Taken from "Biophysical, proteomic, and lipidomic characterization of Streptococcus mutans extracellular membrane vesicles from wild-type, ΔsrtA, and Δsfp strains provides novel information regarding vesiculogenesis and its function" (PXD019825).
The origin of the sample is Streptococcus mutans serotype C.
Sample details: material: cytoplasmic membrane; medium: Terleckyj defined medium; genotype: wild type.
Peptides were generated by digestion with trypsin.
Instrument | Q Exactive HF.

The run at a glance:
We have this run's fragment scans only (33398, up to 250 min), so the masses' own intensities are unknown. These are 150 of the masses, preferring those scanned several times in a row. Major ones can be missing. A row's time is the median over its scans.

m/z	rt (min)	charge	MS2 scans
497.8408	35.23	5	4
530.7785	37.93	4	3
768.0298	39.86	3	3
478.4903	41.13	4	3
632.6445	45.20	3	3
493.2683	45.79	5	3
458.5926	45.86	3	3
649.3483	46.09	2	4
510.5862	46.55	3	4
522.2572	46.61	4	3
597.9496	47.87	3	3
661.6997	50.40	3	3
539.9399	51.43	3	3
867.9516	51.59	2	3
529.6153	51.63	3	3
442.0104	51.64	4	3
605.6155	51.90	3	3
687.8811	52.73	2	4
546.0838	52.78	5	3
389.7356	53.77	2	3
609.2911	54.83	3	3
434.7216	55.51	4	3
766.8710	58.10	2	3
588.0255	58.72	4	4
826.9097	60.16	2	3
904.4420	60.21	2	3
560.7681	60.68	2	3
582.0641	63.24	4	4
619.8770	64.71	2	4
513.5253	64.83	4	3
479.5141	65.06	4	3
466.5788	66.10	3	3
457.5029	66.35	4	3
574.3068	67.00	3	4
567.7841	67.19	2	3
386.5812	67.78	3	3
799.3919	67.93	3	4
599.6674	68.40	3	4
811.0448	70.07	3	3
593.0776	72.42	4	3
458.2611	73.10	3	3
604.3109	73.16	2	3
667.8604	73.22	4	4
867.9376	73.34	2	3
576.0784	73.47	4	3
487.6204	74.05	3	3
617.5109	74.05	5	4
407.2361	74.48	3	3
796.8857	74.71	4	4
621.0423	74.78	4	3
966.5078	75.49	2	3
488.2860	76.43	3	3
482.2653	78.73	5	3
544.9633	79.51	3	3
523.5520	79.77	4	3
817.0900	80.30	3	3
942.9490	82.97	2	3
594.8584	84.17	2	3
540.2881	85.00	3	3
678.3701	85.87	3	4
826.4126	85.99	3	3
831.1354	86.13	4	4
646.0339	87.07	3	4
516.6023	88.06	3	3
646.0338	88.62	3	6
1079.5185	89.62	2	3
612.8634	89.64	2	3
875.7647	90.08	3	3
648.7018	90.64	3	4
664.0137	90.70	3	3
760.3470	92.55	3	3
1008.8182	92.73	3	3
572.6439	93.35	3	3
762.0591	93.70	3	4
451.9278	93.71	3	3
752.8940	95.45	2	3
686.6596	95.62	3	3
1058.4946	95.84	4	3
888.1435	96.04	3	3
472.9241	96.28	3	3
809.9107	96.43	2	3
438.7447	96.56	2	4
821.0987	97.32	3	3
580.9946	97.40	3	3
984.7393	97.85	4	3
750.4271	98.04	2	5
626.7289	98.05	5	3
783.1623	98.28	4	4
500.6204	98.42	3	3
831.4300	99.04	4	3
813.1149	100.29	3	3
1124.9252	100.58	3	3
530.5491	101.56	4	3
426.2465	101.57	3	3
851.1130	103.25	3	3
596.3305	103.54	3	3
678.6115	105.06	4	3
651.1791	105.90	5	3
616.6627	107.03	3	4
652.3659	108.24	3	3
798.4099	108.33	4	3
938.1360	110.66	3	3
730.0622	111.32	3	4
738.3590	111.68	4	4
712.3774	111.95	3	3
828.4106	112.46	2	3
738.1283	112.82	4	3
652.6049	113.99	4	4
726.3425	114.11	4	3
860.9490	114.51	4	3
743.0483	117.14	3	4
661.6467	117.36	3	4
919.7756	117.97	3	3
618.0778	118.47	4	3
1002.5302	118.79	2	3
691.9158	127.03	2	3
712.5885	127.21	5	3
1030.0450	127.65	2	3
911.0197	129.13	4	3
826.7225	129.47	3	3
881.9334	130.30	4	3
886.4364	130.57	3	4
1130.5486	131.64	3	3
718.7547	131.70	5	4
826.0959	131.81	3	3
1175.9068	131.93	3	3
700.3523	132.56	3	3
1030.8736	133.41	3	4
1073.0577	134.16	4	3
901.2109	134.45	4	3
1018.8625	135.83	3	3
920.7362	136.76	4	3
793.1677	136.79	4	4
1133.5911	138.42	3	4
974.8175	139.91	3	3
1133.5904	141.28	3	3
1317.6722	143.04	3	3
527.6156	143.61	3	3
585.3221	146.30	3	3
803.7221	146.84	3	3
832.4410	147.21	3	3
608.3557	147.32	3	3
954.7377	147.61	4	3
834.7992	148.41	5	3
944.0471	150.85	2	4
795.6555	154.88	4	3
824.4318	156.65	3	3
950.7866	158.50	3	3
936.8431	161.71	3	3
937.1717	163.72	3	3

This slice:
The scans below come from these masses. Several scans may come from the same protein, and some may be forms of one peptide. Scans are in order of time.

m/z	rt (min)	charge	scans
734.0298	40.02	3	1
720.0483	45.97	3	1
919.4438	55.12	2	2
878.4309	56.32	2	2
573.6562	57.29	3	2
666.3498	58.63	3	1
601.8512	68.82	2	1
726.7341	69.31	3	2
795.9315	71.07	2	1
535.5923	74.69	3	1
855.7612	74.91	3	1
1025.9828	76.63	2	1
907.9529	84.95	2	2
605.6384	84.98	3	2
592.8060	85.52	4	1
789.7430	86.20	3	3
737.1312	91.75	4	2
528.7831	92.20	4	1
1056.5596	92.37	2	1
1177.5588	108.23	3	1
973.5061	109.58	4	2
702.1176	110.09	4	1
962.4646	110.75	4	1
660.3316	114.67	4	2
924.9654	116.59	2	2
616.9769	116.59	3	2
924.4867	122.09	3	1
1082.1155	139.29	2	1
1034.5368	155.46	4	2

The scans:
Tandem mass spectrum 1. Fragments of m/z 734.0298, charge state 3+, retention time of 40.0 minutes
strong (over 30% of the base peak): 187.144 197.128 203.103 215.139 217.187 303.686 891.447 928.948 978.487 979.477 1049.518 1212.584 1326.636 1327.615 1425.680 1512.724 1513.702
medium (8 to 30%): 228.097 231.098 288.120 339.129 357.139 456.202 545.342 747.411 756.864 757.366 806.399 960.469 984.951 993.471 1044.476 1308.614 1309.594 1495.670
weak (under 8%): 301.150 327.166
Interpreted peaks:
545.342 → y4
891.447 → y8
978.487 → y9
1049.518 → y10
1212.584 → y11
1326.636 → y12
1425.680 → y13
1512.724 → y14
756.864 → y14^2
806.399 → y15^2
928.948 → y18^2
993.471 → y19^2
215.139 → b2
960.469 → y9-H2O
1308.614 → y12-H2O
1309.594 → y12-NH3
984.951 → y19-NH3^2
197.128 → b2-H2O
757.366 → b8-H2O
187.144 → a2
203.103 → TE-CO internal
231.098 → TE internal
288.120 → TEG internal
301.150 → SVN internal
ID: ITEGSTVSVNYASGSSDRIEK
Probability: 99%
Runners-up: none
Source protein: Purine operon repressor (purR, Q8DVV6)

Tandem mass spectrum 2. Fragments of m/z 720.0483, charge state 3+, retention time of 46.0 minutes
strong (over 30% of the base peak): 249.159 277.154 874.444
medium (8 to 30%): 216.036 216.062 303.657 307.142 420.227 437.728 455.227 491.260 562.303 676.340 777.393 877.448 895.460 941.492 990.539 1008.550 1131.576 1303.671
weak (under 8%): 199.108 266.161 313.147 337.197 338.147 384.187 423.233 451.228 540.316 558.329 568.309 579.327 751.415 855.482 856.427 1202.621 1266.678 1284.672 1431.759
Interpreted peaks:
307.142 → y2
420.227 → y3
491.260 → y4
562.303 → y5
676.340 → y6
777.393 → y7
874.444 → y8
437.728 → y8^2
1131.576 → y11
1202.621 → y12
1303.671 → y13
1431.759 → y14
941.492 → y18^2
277.154 → b2
855.482 → b7
1284.672 → b12
856.427 → y8-H2O
1266.678 → b12-H2O
249.159 → a2
199.108 → PT internal
266.161 → HK internal
337.197 → AHK internal
338.147 → EAH internal
384.187 → PTNA internal
451.228 → LEAH internal
455.227 → PTNAA internal
568.309 → PTNAAL internal
ID: YILEAHKTAGSLPTNAALC[+57.0215]K
Probability: 99%
Runners-up: none
Source protein: Phosphoglucomutase (IGS65_002860, A0AAX1K4R5)

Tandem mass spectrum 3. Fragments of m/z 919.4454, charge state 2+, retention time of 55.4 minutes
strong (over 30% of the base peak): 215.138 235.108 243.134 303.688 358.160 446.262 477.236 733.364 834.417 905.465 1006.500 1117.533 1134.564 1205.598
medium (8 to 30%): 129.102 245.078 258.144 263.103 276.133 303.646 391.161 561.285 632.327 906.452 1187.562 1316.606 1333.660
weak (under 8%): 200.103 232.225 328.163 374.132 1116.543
Interpreted peaks:
446.262 → y4
561.285 → y5
632.327 → y6
733.364 → y7
834.417 → y8
905.465 → y9
1006.500 → y10
1134.564 → y11
1205.598 → y12
1333.660 → y13
243.134 → b2
358.160 → b3
129.102 → y1-H2O
258.144 → y2-H2O
1116.543 → y11-H2O
1117.533 → y11-NH3
215.138 → a2
200.103 → QA internal
235.108 → DF-CO internal
245.078 → ED internal
263.103 → DF internal
276.133 → FQ internal
328.163 → QAQ internal
391.161 → DFQ internal
ID: LEDFQAQTATTADGIEK
Probability: 99%
Runners-up: none
Source protein: Phosphoglucomutase (IGS65_002860, A0AAX1K4R5)

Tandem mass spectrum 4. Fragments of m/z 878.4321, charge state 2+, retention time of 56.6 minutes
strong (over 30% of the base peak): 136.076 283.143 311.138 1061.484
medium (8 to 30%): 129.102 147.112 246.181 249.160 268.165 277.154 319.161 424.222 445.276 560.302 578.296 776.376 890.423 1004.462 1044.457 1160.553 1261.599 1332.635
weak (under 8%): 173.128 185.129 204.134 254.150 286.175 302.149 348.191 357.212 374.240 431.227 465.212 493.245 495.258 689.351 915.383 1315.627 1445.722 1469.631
Interpreted peaks:
147.112 → y1
246.181 → y2
374.240 → y3
445.276 → y4
560.302 → y5
689.351 → y6
776.376 → y7
890.423 → y8
1004.462 → y9
1061.484 → y10
1160.553 → y11
1261.599 → y12
1332.635 → y13
1445.722 → y14
311.138 → b2
424.222 → b3
495.258 → b4
129.102 → y1-H2O
357.212 → y3-NH3
1044.457 → y10-NH3
578.296 → b5-H2O
283.143 → a2
185.129 → IA internal
249.160 → YI-CO internal
268.165 → IAT-H2O internal
277.154 → YI internal
286.175 → IAT internal
348.191 → YIA internal
136.076 → immonium Y
ID: FYIATVGNNSEDAQVK
Probability: 99%
Runners-up: none
Source protein: Phosphoglucomutase (IGS65_002860, A0AAX1K4R5)

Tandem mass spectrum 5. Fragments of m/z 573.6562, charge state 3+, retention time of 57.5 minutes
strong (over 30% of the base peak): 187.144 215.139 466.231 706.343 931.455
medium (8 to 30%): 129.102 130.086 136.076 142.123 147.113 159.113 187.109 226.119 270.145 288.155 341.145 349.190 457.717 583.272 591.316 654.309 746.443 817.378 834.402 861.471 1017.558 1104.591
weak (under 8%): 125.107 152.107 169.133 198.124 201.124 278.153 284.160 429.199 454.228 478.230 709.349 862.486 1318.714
Interpreted peaks:
147.113 → y1
746.443 → y7
861.471 → y8
1017.558 → y10
1104.591 → y11
1318.714 → y13
215.139 → b2
129.102 → y1-H2O
130.086 → y1-NH3
284.160 → b3-H2O
187.144 → a2
270.145 → SVT-H2O internal
288.155 → SVT internal
ID: TISVTLSGVDGATEIKK
Probability: 90%
Runners-up: none
Source protein: Phosphoglucomutase (IGS65_002860, A0AAX1K4R5)

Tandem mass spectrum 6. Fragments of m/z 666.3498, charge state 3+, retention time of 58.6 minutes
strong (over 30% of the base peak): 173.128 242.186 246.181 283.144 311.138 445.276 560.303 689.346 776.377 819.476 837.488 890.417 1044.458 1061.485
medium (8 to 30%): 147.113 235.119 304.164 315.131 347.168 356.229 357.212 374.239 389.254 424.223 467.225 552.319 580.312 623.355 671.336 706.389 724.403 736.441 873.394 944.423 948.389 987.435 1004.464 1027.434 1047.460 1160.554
Relative to scan 4, the neutral mass is about 241.18 Da heavier. The peaks in common include that scan's y4, y5, y6, y7, y8, y9, y10 and y11. Shifted by that mass: that scan's b2 to 552.319 (b4 here), b4 to 736.441 (b6 here).
Interpreted peaks:
147.113 → y1
246.181 → y2
374.239 → y3
445.276 → y4
560.303 → y5
689.346 → y6
776.377 → y7
890.417 → y8
1004.464 → y9
1061.485 → y10
1160.554 → y11
242.186 → b2
389.254 → b3
552.319 → b4
736.441 → b6
837.488 → b7
356.229 → y3-H2O
357.212 → y3-NH3
671.336 → y6-H2O
873.394 → y8-NH3
987.435 → y9-NH3
1044.458 → y10-NH3
819.476 → b7-H2O
283.144 → FY-CO internal
311.138 → FY internal
315.131 → DAQ internal
424.223 → FYI internal
ID: IKFYIATVGNNSEDAQVK
Probability: 98%
Runners-up: none
Source protein: Phosphoglucomutase (IGS65_002860, A0AAX1K4R5)

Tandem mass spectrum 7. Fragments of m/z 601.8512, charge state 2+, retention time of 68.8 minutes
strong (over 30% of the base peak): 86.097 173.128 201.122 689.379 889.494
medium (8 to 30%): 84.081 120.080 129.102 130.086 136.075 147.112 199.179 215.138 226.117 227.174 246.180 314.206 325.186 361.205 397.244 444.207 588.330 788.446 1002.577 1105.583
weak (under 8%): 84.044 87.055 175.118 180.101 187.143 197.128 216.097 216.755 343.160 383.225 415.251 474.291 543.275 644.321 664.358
Interpreted peaks:
147.112 → y1
246.180 → y2
361.205 → y3
474.291 → y4
588.330 → y5
689.379 → y6
788.446 → y7
889.494 → y8
1002.577 → y9
201.122 → b2
314.206 → b3
415.251 → b4
129.102 → y1-H2O
130.086 → y1-NH3
397.244 → b4-H2O
173.128 → a2
187.143 → LT-CO internal
197.128 → LT-H2O internal
199.179 → LL-CO internal
215.138 → LT internal
216.097 → TN internal
227.174 → LL internal
343.160 → NID internal
444.207 → TNID internal
84.081 → immonium K-NH3
86.097 → immonium L/I
87.055 → immonium N
ID: SLLTVTNIDVK
Probability: 99%
Runners-up: none
Source protein: Purine operon repressor (purR, Q8DVV6)

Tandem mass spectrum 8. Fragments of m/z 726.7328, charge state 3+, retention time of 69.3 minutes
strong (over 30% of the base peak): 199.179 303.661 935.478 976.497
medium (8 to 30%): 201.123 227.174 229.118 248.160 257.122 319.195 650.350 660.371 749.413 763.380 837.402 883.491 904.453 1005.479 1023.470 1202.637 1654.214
Interpreted peaks:
248.160 → y2
319.195 → y3
650.350 → y6
749.413 → y7
935.478 → y9
976.497 → y18^2
227.174 → b2
201.123 → y4-NH3^2
199.179 → a2
229.118 → ID internal
257.122 → ANA internal
ID: IIANAFKDEKIDAVMTVATK
Probability: 90%
Runners-up: none
Source protein: Purine operon repressor (purR, Q8DVV6)

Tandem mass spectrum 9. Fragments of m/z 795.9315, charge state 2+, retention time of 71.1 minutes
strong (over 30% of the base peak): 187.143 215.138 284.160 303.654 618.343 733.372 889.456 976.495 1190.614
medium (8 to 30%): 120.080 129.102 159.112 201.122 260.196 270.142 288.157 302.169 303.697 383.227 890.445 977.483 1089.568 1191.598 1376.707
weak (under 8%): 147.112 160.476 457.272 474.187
Against scan 5, this peptide measures about 128.10 Da lighter. Shared peaks include that scan's b2 and y1. Shifted by that mass: that scan's y7 to 618.343 (y6 here), y8 to 733.372 (y7 here), y10 to 889.456 (y9 here), y11 to 976.495 (y10 here), y13 to 1190.614 (y12 here).
Interpreted peaks:
147.112 → y1
260.196 → y2
618.343 → y6
733.372 → y7
889.456 → y9
976.495 → y10
1089.568 → y11
1190.614 → y12
1376.707 → y14
215.138 → b2
302.169 → b3
129.102 → y1-H2O
284.160 → b3-H2O
383.227 → b4-H2O
187.143 → a2
201.122 → IS internal
ID: TISVTLSGVDGATEIK
Probability: 99%
Runners-up: none
Source protein: Phosphoglucomutase (IGS65_002860, A0AAX1K4R5)

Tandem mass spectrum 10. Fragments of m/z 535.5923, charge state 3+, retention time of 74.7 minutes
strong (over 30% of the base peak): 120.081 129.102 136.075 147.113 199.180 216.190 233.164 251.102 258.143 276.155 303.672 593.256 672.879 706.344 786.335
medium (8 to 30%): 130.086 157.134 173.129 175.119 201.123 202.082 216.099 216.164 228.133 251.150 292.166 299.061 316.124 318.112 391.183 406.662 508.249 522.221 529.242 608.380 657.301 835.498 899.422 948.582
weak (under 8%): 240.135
Interpreted peaks:
147.113 → y1
276.155 → y2
391.183 → y3
522.221 → y4
593.256 → y5
706.344 → y6
529.242 → b4
657.301 → b5
786.335 → b6
899.422 → b7
129.102 → y1-H2O
130.086 → y1-NH3
258.143 → y2-H2O
251.102 → a2
251.150 → LH internal
318.112 → AMD internal
508.249 → LHQE internal
136.075 → immonium Y
ID: DYLHQELLAMDEK
Probability: 99%
Runners-up: none
Source protein: Phosphoglucomutase (IGS65_002860, A0AAX1K4R5)

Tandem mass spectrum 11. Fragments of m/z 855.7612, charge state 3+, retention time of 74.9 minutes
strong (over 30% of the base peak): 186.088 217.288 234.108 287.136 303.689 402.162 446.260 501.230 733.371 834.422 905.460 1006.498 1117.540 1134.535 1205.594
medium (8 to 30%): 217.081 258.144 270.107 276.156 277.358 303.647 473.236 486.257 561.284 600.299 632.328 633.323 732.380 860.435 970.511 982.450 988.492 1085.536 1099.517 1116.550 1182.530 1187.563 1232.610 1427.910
Compared with scan 3, this peptide measures about 727.39 Da heavier. The peaks in common include scan 3's y4, y5, y6, y7, y8, y9, y10 and y12. Moved by the same mass: scan 3's b2 to 970.511 (b9 here), b3 to 1085.536 (b10 here).
Interpreted peaks:
276.156 → y2
446.260 → y4
561.284 → y5
632.328 → y6
733.371 → y7
834.422 → y8
905.460 → y9
1006.498 → y10
1205.594 → y12
186.088 → b2
287.136 → b3
402.162 → b4
501.230 → b5
600.299 → b6
970.511 → b9
1085.536 → b10
1232.610 → b11
258.144 → y2-H2O
988.492 → y10-H2O
1116.550 → y11-H2O
1117.540 → y11-NH3
270.107 → b3-NH3
473.236 → a5
217.081 → TD internal
486.257 → KLED internal
ID: NATDVVKLEDFQAQTATTADGIEK
Probability: 99%
Runners-up: none
Source protein: Phosphoglucomutase (IGS65_002860, A0AAX1K4R5)

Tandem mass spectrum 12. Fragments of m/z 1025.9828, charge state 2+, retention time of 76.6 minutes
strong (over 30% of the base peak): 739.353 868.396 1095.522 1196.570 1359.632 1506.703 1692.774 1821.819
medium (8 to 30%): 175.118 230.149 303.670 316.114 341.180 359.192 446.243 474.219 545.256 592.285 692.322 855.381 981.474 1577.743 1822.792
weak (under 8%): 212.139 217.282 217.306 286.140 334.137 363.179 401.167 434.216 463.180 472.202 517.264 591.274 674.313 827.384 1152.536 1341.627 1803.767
Interpreted peaks:
175.118 → y1
363.179 → y3
434.216 → y4
592.285 → y6
739.353 → y7
868.396 → y8
981.474 → y9
1095.522 → y10
1196.570 → y11
1359.632 → y12
1506.703 → y13
1577.743 → y14
1692.774 → y15
1821.819 → y16
230.149 → b2
359.192 → b3
474.219 → b4
545.256 → b5
692.322 → b6
855.381 → b7
1341.627 → y12-H2O
212.139 → b2-H2O
341.180 → b3-H2O
674.313 → b6-H2O
517.264 → a5
316.114 → EDA internal
334.137 → DAF internal
463.180 → EDAF internal
ID: TKEDAFYTNLEFGTAGMR
Probability: 99%
Runners-up: none
Source protein: Phosphoglucomutase (IGS65_002860, A0AAX1K4R5)

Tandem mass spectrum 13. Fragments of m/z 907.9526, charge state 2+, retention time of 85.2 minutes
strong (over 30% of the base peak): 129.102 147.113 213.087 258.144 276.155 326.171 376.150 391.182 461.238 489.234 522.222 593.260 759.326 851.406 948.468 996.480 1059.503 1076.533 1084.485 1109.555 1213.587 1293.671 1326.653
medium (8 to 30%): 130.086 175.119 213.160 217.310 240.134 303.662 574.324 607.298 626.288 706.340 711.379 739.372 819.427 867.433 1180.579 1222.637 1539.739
Relative to scan 10, this peptide measures about 210.14 Da heavier. Recurring here: scan 10's y1, y2, y3, y4, y5 and y6. Moved by the same mass: scan 10's b4 to 739.372 (b6 here), b5 to 867.433 (b7 here), b6 to 996.480 (b8 here), b7 to 1109.555 (b9 here).
Interpreted peaks:
147.113 → y1
276.155 → y2
391.182 → y3
522.222 → y4
593.260 → y5
706.340 → y6
819.427 → y7
948.468 → y8
1076.533 → y9
1213.587 → y10
607.298 → y10^2
1326.653 → y11
851.406 → y14^2
326.171 → b3
489.234 → b4
739.372 → b6
867.433 → b7
996.480 → b8
1109.555 → b9
1222.637 → b10
1293.671 → b11
1539.739 → b13
129.102 → y1-H2O
130.086 → y1-NH3
258.144 → y2-H2O
1059.503 → y9-NH3
461.238 → a4
711.379 → a6
213.087 → PD internal
376.150 → PDY internal
626.288 → PDYLH internal
ID: LPDYLHQELLAMDEK
Probability: 99%
Runners-up: none
Source protein: Phosphoglucomutase (IGS65_002860, A0AAX1K4R5)

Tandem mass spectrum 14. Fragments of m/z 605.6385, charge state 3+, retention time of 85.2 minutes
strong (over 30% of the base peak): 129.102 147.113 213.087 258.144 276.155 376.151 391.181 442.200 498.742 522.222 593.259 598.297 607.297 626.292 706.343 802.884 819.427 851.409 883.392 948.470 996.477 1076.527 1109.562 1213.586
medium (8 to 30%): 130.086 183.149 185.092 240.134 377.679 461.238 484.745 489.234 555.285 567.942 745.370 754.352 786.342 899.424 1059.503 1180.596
Same neutral mass as scan 13, in a different charge state and at about the same time. The peaks in common include that scan's y5, y6, y7, y8, y9, y10, y10^2 and y14^2.
Interpreted peaks:
147.113 → y1
276.155 → y2
391.181 → y3
522.222 → y4
593.259 → y5
706.343 → y6
819.427 → y7
948.470 → y8
1076.527 → y9
1213.586 → y10
607.297 → y10^2
745.370 → y12^2
802.884 → y13^2
851.409 → y14^2
567.942 → y14^3
489.234 → b4
996.477 → b8
498.742 → b8^2
1109.562 → b9
555.285 → b9^2
129.102 → y1-H2O
130.086 → y1-NH3
258.144 → y2-H2O
1059.503 → y9-NH3
598.297 → y10-H2O^2
183.149 → a2
461.238 → a4
185.092 → PD-CO internal
213.087 → PD internal
376.151 → PDY internal
626.292 → PDYLH internal
754.352 → PDYLHQ internal
ID: LPDYLHQELLAMDEK
Probability: 99%
Runners-up: none
Source protein: Phosphoglucomutase (IGS65_002860, A0AAX1K4R5)

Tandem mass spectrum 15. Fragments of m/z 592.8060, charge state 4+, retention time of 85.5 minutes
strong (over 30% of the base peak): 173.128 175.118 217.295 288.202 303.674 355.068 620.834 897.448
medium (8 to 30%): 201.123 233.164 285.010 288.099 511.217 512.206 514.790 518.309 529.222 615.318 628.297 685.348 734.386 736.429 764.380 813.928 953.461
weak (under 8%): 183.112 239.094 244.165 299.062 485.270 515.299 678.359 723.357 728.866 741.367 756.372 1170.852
Interpreted peaks:
175.118 → y1
288.202 → y2
514.790 → y9^2
620.834 → y11^2
678.359 → y12^2
728.866 → y13^2
764.380 → y14^2
813.928 → y15^2
529.222 → b5
628.297 → b6
741.367 → b7
511.217 → b5-H2O
512.206 → b5-NH3
723.357 → b7-H2O
ID: QVDADVLVATDPDADRLGVEIR picked at isotope +1
Probability: 90%
Runners-up: none
Source protein: Phosphoglucomutase (IGS65_002860, A0AAX1K4R5)

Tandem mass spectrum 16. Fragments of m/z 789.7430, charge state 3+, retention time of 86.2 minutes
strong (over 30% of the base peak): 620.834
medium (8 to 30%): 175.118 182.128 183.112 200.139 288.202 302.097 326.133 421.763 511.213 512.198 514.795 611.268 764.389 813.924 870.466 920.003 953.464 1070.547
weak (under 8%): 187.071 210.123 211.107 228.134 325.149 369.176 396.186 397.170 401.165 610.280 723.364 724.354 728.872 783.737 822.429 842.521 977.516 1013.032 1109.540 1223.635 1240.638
Interpreted peaks:
175.118 → y1
288.202 → y2
842.521 → y7
421.763 → y7^2
514.795 → y9^2
620.834 → y11^2
728.872 → y13^2
764.389 → y14^2
813.924 → y15^2
870.466 → y16^2
920.003 → y17^2
977.516 → y18^2
1013.032 → y19^2
1070.547 → y20^2
228.134 → b2
1223.635 → y11-NH3
210.123 → b2-H2O
211.107 → b2-NH3
325.149 → b3-H2O
326.133 → b3-NH3
396.186 → b4-H2O
397.170 → b4-NH3
511.213 → b5-H2O
512.198 → b5-NH3
610.280 → b6-H2O
611.268 → b6-NH3
723.364 → b7-H2O
724.354 → b7-NH3
822.429 → b8-H2O
1109.540 → b11-H2O
200.139 → a2
783.737 → precursor-H2O^3
187.071 → DA internal
302.097 → DAD internal
401.165 → VDAD internal
ID: QVDADVLVATDPDADRLGVEIR
Probability: 99%
Runners-up: none
Source protein: Phosphoglucomutase (IGS65_002860, A0AAX1K4R5)

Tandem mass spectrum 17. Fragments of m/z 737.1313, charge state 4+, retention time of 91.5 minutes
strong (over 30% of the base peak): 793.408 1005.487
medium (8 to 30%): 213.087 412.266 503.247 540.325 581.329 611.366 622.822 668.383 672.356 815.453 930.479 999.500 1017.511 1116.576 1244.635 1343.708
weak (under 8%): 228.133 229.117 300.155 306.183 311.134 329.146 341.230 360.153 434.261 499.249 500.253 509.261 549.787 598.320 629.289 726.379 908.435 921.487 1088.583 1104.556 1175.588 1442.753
Interpreted peaks:
434.261 → y4
581.329 → y5
793.408 → y7
908.435 → y8
1005.487 → y9
503.247 → y9^2
1104.556 → y10
1175.588 → y11
341.230 → b3
412.266 → b4
540.325 → b5
611.366 → b6
306.183 → b6^2
668.383 → b7
815.453 → b8
930.479 → b9
1017.511 → b10
509.261 → b10^2
1116.576 → b11
1244.635 → b12
622.822 → b12^2
1343.708 → b13
672.356 → b13^2
999.500 → b10-H2O
500.253 → b10-H2O^2
549.787 → b11-H2O^2
1088.583 → a11
213.087 → PD internal
228.133 → VQ internal
229.117 → VE internal
300.155 → VEA internal
311.134 → EAQ-H2O internal
329.146 → EAQ internal
360.153 → PDF internal
ID: RALAQAGFDSVQVVEAQAVPDPDFSTVK
Probability: 99%
Runners-up: none
Source protein: Phosphoglucomutase (IGS65_002860, A0AAX1K4R5)

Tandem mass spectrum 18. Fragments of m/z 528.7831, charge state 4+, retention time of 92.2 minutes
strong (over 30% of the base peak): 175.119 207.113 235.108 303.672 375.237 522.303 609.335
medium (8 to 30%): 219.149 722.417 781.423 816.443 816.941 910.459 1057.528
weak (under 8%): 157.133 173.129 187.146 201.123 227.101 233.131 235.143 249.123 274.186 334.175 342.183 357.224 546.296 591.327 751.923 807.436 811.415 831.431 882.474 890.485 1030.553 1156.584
Interpreted peaks:
175.119 → y1
274.186 → y2
375.237 → y3
522.303 → y4
609.335 → y5
722.417 → y6
751.923 → y13^2
816.443 → y14^2
235.108 → b2
334.175 → b3
357.224 → y3-H2O
591.327 → y5-H2O
807.436 → y14-H2O^2
207.113 → a2
173.129 → SL-CO internal
201.123 → SL internal
227.101 → PE internal
249.123 → FT internal
816.941 → y14^2+i
ID: AYVFESLRPTPELSFTVR
Probability: 99%
Runners-up: none
Source protein: Phosphoglucomutase (IGS65_002860, A0AAX1K4R5)

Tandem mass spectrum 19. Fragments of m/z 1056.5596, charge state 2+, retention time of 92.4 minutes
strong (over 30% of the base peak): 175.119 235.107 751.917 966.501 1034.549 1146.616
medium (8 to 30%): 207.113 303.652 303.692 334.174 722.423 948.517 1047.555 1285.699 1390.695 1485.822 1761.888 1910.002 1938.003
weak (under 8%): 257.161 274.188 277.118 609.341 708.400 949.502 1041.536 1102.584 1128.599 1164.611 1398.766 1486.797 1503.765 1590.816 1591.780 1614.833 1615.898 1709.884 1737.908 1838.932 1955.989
The same neutral mass as scan 18, at another charge and at about the same time. Recurring here: scan 18's b2, b3, y1, y2, y5, y6 and y13^2.
Interpreted peaks:
175.119 → y1
274.188 → y2
609.341 → y5
722.423 → y6
948.517 → y8
1146.616 → y10
708.400 → y12^2
751.917 → y13^2
235.107 → b2
334.174 → b3
966.501 → b8
1164.611 → b10
1390.695 → b12
1503.765 → b13
1590.816 → b14
1737.908 → b15
1838.932 → b16
1938.003 → b17
257.161 → y2-NH3
1128.599 → y10-H2O
1285.699 → y11-NH3
1398.766 → y12-NH3
1485.822 → y13-NH3
1614.833 → y14-NH3
1761.888 → y15-NH3
207.113 → a2
1709.884 → a15
1910.002 → a17
1047.555 → precursor-H2O^2
277.118 → FE internal
ID: AYVFESLRPTPELSFTVR
Probability: 99%
Runners-up: none
Source protein: Phosphoglucomutase (IGS65_002860, A0AAX1K4R5)

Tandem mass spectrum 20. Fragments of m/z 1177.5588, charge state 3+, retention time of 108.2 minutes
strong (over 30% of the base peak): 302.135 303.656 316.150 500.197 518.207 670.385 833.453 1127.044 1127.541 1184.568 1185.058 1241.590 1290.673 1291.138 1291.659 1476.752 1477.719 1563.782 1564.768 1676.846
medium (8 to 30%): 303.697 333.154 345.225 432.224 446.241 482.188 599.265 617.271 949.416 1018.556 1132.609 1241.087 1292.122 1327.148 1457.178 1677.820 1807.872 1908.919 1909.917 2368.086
Interpreted peaks: -
ID: unknown

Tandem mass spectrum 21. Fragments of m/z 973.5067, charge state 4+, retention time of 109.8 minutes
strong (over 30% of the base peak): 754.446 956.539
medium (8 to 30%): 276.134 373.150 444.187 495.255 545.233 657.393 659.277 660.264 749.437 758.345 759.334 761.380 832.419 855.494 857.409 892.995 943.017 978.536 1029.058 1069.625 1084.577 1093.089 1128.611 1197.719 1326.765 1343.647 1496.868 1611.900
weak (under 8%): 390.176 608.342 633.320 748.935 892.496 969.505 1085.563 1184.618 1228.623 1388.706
Interpreted peaks:
657.393 → y6
754.446 → y7
855.494 → y8
956.539 → y9
1069.625 → y10
1197.719 → y11
1326.765 → y12
1496.868 → y14
748.935 → y14^2
1611.900 → y15
892.496 → y17^2
943.017 → y18^2
978.536 → y19^2
1029.058 → y20^2
1093.089 → y21^2
1128.611 → y22^2
276.134 → b2
390.176 → b3
1084.577 → y21-NH3^2
373.150 → b3-NH3
444.187 → b4-NH3
545.233 → b5-NH3
659.277 → b6-H2O
660.264 → b6-NH3
758.345 → b7-H2O
759.334 → b7-NH3
857.409 → b8-H2O
1228.623 → b11-NH3
1343.647 → b12-NH3
495.255 → PPSNV internal
608.342 → PPSNVL internal
749.437 → y14^2+i
892.995 → y17^2+i
ID: QFNATDVVKLEDFQAQTATTADGIEKLTTPPSNVLK
Probability: 90%
Runners-up: none
Source protein: Phosphoglucomutase (IGS65_002860, A0AAX1K4R5)

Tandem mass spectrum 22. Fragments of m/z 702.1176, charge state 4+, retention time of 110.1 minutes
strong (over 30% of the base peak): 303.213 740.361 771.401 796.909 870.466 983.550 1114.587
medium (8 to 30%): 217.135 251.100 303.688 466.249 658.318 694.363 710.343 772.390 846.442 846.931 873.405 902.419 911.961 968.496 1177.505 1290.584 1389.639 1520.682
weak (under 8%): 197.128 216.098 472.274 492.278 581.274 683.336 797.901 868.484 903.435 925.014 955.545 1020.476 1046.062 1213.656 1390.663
Interpreted peaks:
846.442 → y14^2
968.496 → y16^2
1114.587 → b10
771.401 → b14^2
ID: RTDLAVITDEELGQTLEVINHWPR
Probability: 45%
Runners-up: none
Source protein: Transposase (SMU_1813, Q8DSH2), if the peptide is right

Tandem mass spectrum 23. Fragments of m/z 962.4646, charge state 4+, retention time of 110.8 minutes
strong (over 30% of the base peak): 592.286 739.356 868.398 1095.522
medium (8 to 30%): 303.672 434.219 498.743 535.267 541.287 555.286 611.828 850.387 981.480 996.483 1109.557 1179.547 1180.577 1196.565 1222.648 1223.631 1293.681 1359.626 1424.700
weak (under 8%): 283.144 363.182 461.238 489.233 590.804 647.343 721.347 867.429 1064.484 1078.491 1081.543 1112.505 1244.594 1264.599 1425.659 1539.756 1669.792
Compared with scan 12, this peptide measures about 1795.88 Da heavier. Shared peaks include that scan's y4, y6, y7, y8, y9, y10, y11 and y12.
Interpreted peaks:
363.182 → y3
434.219 → y4
535.267 → y5
592.286 → y6
739.356 → y7
868.398 → y8
981.480 → y9
1095.522 → y10
1196.565 → y11
1359.626 → y12
489.233 → b4
867.429 → b7
996.483 → b8
498.743 → b8^2
1109.557 → b9
555.286 → b9^2
1222.648 → b10
611.828 → b10^2
1293.681 → b11
647.343 → b11^2
1424.700 → b12
1539.756 → b13
1244.594 → b21^2
721.347 → y7-H2O
850.387 → y8-H2O
1078.491 → y10-NH3
1179.547 → y11-NH3
461.238 → a4
ID: LPDYLHQELLAMDEKTKEDAFYTNLEFGTAGMR
Probability: 99%
Runners-up: none
Source protein: Phosphoglucomutase (IGS65_002860, A0AAX1K4R5)

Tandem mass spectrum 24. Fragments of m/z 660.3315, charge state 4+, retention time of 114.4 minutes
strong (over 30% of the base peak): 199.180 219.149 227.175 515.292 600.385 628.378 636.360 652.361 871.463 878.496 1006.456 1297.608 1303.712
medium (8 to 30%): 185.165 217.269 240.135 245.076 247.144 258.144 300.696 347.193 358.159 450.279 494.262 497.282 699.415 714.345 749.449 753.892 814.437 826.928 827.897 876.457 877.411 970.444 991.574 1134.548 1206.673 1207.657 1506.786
Interpreted peaks:
347.193 → y3
494.262 → y4
714.345 → y6
877.411 → y7
1006.456 → y8
1134.548 → y9
1297.608 → y10
970.444 → y16^2
515.292 → b5
628.378 → b6
699.415 → b7
814.437 → b8
871.463 → b9
258.144 → y2-H2O
497.282 → b5-H2O
600.385 → a6
245.076 → DE internal
358.159 → IDE internal
ID: SRGLTLADGIDEIYKEYGYFAEK
Probability: 99%
Runners-up: none
Source protein: Phosphoglucomutase (IGS65_002860, A0AAX1K4R5)
Likely also present: ILVFSDPSQIEIWFRK (3+, m/z 660.03): b2 227.175, y3 450.279, y4 636.360, y5 749.449, y7 991.574, y10 1303.712

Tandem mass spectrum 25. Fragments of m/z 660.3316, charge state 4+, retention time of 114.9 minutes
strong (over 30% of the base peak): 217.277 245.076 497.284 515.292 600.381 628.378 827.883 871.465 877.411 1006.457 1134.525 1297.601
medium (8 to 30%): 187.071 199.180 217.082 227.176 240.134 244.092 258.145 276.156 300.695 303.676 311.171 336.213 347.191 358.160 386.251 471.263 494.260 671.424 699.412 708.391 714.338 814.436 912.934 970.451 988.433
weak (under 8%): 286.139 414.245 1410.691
Same precursor as scan 24. Recurring here: scan 24's y3, y4, y6, y7, y8, y9, y10 and y16^2.
Interpreted peaks:
276.156 → y2
347.191 → y3
494.260 → y4
714.338 → y6
877.411 → y7
1006.457 → y8
1134.525 → y9
1297.601 → y10
1410.691 → y11
827.883 → y13^2
912.934 → y15^2
970.451 → y16^2
414.245 → b4
515.292 → b5
628.378 → b6
699.412 → b7
814.436 → b8
871.465 → b9
258.145 → y2-H2O
988.433 → y8-H2O
497.284 → b5-H2O
386.251 → a4
600.381 → a6
187.071 → AD internal
217.082 → DE-CO internal
244.092 → ADG internal
245.076 → DE internal
286.139 → DGI internal
358.160 → IDE internal
ID: SRGLTLADGIDEIYKEYGYFAEK
Probability: 99%
Runners-up: none
Source protein: Phosphoglucomutase (IGS65_002860, A0AAX1K4R5)

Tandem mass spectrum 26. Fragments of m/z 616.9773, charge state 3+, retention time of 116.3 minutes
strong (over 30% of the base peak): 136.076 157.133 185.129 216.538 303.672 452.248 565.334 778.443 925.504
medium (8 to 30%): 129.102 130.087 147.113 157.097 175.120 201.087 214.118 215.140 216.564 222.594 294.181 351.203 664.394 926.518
Interpreted peaks:
147.113 → y1
294.181 → y2
351.203 → y3
452.248 → y4
565.334 → y5
664.394 → y6
778.443 → y7
925.504 → y8
185.129 → b2
129.102 → y1-H2O
130.087 → y1-NH3
157.133 → a2
201.087 → AE internal
214.118 → NV internal
215.140 → LT internal
136.076 → immonium Y
ID: IAESYGATMFNVLTGFK
Probability: 99%
Runners-up: none
Source protein: Phosphoglucomutase (IGS65_002860, A0AAX1K4R5)

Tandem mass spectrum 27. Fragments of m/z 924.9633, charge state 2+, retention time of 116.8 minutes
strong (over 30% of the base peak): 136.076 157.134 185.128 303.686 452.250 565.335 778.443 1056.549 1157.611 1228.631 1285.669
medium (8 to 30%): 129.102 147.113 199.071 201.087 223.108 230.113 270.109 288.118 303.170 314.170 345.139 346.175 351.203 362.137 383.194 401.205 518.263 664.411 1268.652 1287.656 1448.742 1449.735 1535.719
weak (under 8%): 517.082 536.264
Same neutral mass as scan 26, at another charge. Recurring here: scan 26's b2, y1, y3, y4, y5 and y7.
Interpreted peaks:
147.113 → y1
351.203 → y3
452.250 → y4
565.335 → y5
664.411 → y6
778.443 → y7
1056.549 → y9
1157.611 → y10
1228.631 → y11
1285.669 → y12
1448.742 → y13
185.128 → b2
314.170 → b3
401.205 → b4
129.102 → y1-H2O
1268.652 → y12-NH3
383.194 → b4-H2O
157.134 → a2
201.087 → AE internal
230.113 → GAT internal
270.109 → AES-H2O internal
288.118 → AES internal
136.076 → immonium Y
ID: IAESYGATMFNVLTGFK
Probability: 99%
Runners-up: none
Source protein: Phosphoglucomutase (IGS65_002860, A0AAX1K4R5)

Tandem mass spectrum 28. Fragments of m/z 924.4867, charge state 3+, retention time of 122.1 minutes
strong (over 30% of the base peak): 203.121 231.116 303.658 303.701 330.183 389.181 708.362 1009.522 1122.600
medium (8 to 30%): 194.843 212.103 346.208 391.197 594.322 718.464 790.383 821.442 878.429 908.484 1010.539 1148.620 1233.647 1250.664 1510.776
Interpreted peaks:
346.208 → y3
594.322 → y5
708.362 → y6
821.442 → y7
908.484 → y8
1009.522 → y9
1122.600 → y10
1250.664 → y11
1510.776 → y13
231.116 → b2
330.183 → b3
1233.647 → y11-NH3
790.383 → b7-NH3
203.121 → a2
212.103 → NP internal
389.181 → PYQ internal
391.197 → NYL internal
ID: MVVISNYLINNPYQLTSLNTFAQK
Probability: 90%
Runners-up: none
Source protein: Purine operon repressor (purR, Q8DVV6)

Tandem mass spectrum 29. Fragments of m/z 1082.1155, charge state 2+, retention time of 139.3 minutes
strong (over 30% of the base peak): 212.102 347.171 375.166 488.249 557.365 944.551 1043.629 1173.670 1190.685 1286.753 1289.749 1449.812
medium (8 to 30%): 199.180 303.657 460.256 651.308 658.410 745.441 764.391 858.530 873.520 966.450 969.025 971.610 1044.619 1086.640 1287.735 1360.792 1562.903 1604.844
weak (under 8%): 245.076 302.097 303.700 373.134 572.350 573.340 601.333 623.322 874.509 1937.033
Interpreted peaks:
557.365 → y5
658.410 → y6
745.441 → y7
858.530 → y8
971.610 → y9
1086.640 → y10
1173.670 → y11
1286.753 → y12
1449.812 → y13
1562.903 → y14
969.025 → y18^2
601.333 → b6
199.180 → a2
573.340 → a6
212.102 → PGG internal
375.166 → PGGY internal
488.249 → PGGYI internal
651.308 → PGGYIY internal
ID: ILPGGYIYLSDLLSTPSILK
Probability: 99%
Runners-up: none
Source protein: Purine operon repressor (purR, Q8DVV6)

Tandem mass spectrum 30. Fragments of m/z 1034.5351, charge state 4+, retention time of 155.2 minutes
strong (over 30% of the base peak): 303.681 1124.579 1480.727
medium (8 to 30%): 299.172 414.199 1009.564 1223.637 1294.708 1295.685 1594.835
Interpreted peaks: -
ID: unassigned

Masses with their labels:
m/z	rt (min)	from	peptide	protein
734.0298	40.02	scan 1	ITEGSTVSVNYASGSSDRIEK	purR
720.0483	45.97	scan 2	YILEAHKTAGSLPTNAALC[+57.0215]K	Phosphoglucomutase (A0AAX1K4R5)
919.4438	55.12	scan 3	LEDFQAQTATTADGIEK	Phosphoglucomutase (A0AAX1K4R5)
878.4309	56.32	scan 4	FYIATVGNNSEDAQVK	Phosphoglucomutase (A0AAX1K4R5)
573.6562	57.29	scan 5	TISVTLSGVDGATEIKK	Phosphoglucomutase (A0AAX1K4R5)
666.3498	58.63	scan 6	IKFYIATVGNNSEDAQVK	Phosphoglucomutase (A0AAX1K4R5)
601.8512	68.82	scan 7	SLLTVTNIDVK	purR
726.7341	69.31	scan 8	IIANAFKDEKIDAVMTVATK	purR
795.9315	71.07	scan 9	TISVTLSGVDGATEIK	Phosphoglucomutase (A0AAX1K4R5)
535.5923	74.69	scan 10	DYLHQELLAMDEK	Phosphoglucomutase (A0AAX1K4R5)
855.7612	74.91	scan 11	NATDVVKLEDFQAQTATTADGIEK	Phosphoglucomutase (A0AAX1K4R5)
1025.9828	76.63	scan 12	TKEDAFYTNLEFGTAGMR	Phosphoglucomutase (A0AAX1K4R5)
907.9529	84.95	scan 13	LPDYLHQELLAMDEK	Phosphoglucomutase (A0AAX1K4R5)
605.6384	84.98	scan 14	LPDYLHQELLAMDEK	Phosphoglucomutase (A0AAX1K4R5)
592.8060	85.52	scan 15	QVDADVLVATDPDADRLGVEIR picked at isotope +1	Phosphoglucomutase (A0AAX1K4R5)
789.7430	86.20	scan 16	QVDADVLVATDPDADRLGVEIR	Phosphoglucomutase (A0AAX1K4R5)
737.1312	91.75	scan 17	RALAQAGFDSVQVVEAQAVPDPDFSTVK	Phosphoglucomutase (A0AAX1K4R5)
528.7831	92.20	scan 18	AYVFESLRPTPELSFTVR	Phosphoglucomutase (A0AAX1K4R5)
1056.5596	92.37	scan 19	AYVFESLRPTPELSFTVR	Phosphoglucomutase (A0AAX1K4R5)
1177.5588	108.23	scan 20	unlabelled	-
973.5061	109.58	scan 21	QFNATDVVKLEDFQAQTATTADGIEKLTTPPSNVLK	Phosphoglucomutase (A0AAX1K4R5)
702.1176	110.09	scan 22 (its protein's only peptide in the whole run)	RTDLAVITDEELGQTLEVINHWPR (only a guess)	Transposase (Q8DSH2), if the peptide is right (rests on one peptide)
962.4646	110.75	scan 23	LPDYLHQELLAMDEKTKEDAFYTNLEFGTAGMR	Phosphoglucomutase (A0AAX1K4R5)
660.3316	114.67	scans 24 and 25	SRGLTLADGIDEIYKEYGYFAEK	Phosphoglucomutase (A0AAX1K4R5)
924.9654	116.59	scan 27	IAESYGATMFNVLTGFK	Phosphoglucomutase (A0AAX1K4R5)
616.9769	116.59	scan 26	IAESYGATMFNVLTGFK	Phosphoglucomutase (A0AAX1K4R5)
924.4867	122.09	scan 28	MVVISNYLINNPYQLTSLNTFAQK	purR
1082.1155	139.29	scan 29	ILPGGYIYLSDLLSTPSILK	purR
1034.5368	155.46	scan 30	unlabelled	-

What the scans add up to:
- Scans 1, 7, 8, 28 and 29: 5 peptides of Purine operon repressor (purR, Q8DVV6). These scans cover residues 9-32, 97-116, 121-140, 165-185 and 247-257 of its 271 residues.
- Scans 2, 3, 4, 5, 6, 9, 10, 11, 12, 13, 14, 15, 16, 17, 18, 19, 21, 23, 24, 25, 26 and 27: 17 peptides of Phosphoglucomutase (IGS65_002860, A0AAX1K4R5). These scans cover residues 16-48, 114-131, 247-274, 293-314, 335-354, 365-381, 435-474, 486-521 and 541-558 of its 571 residues.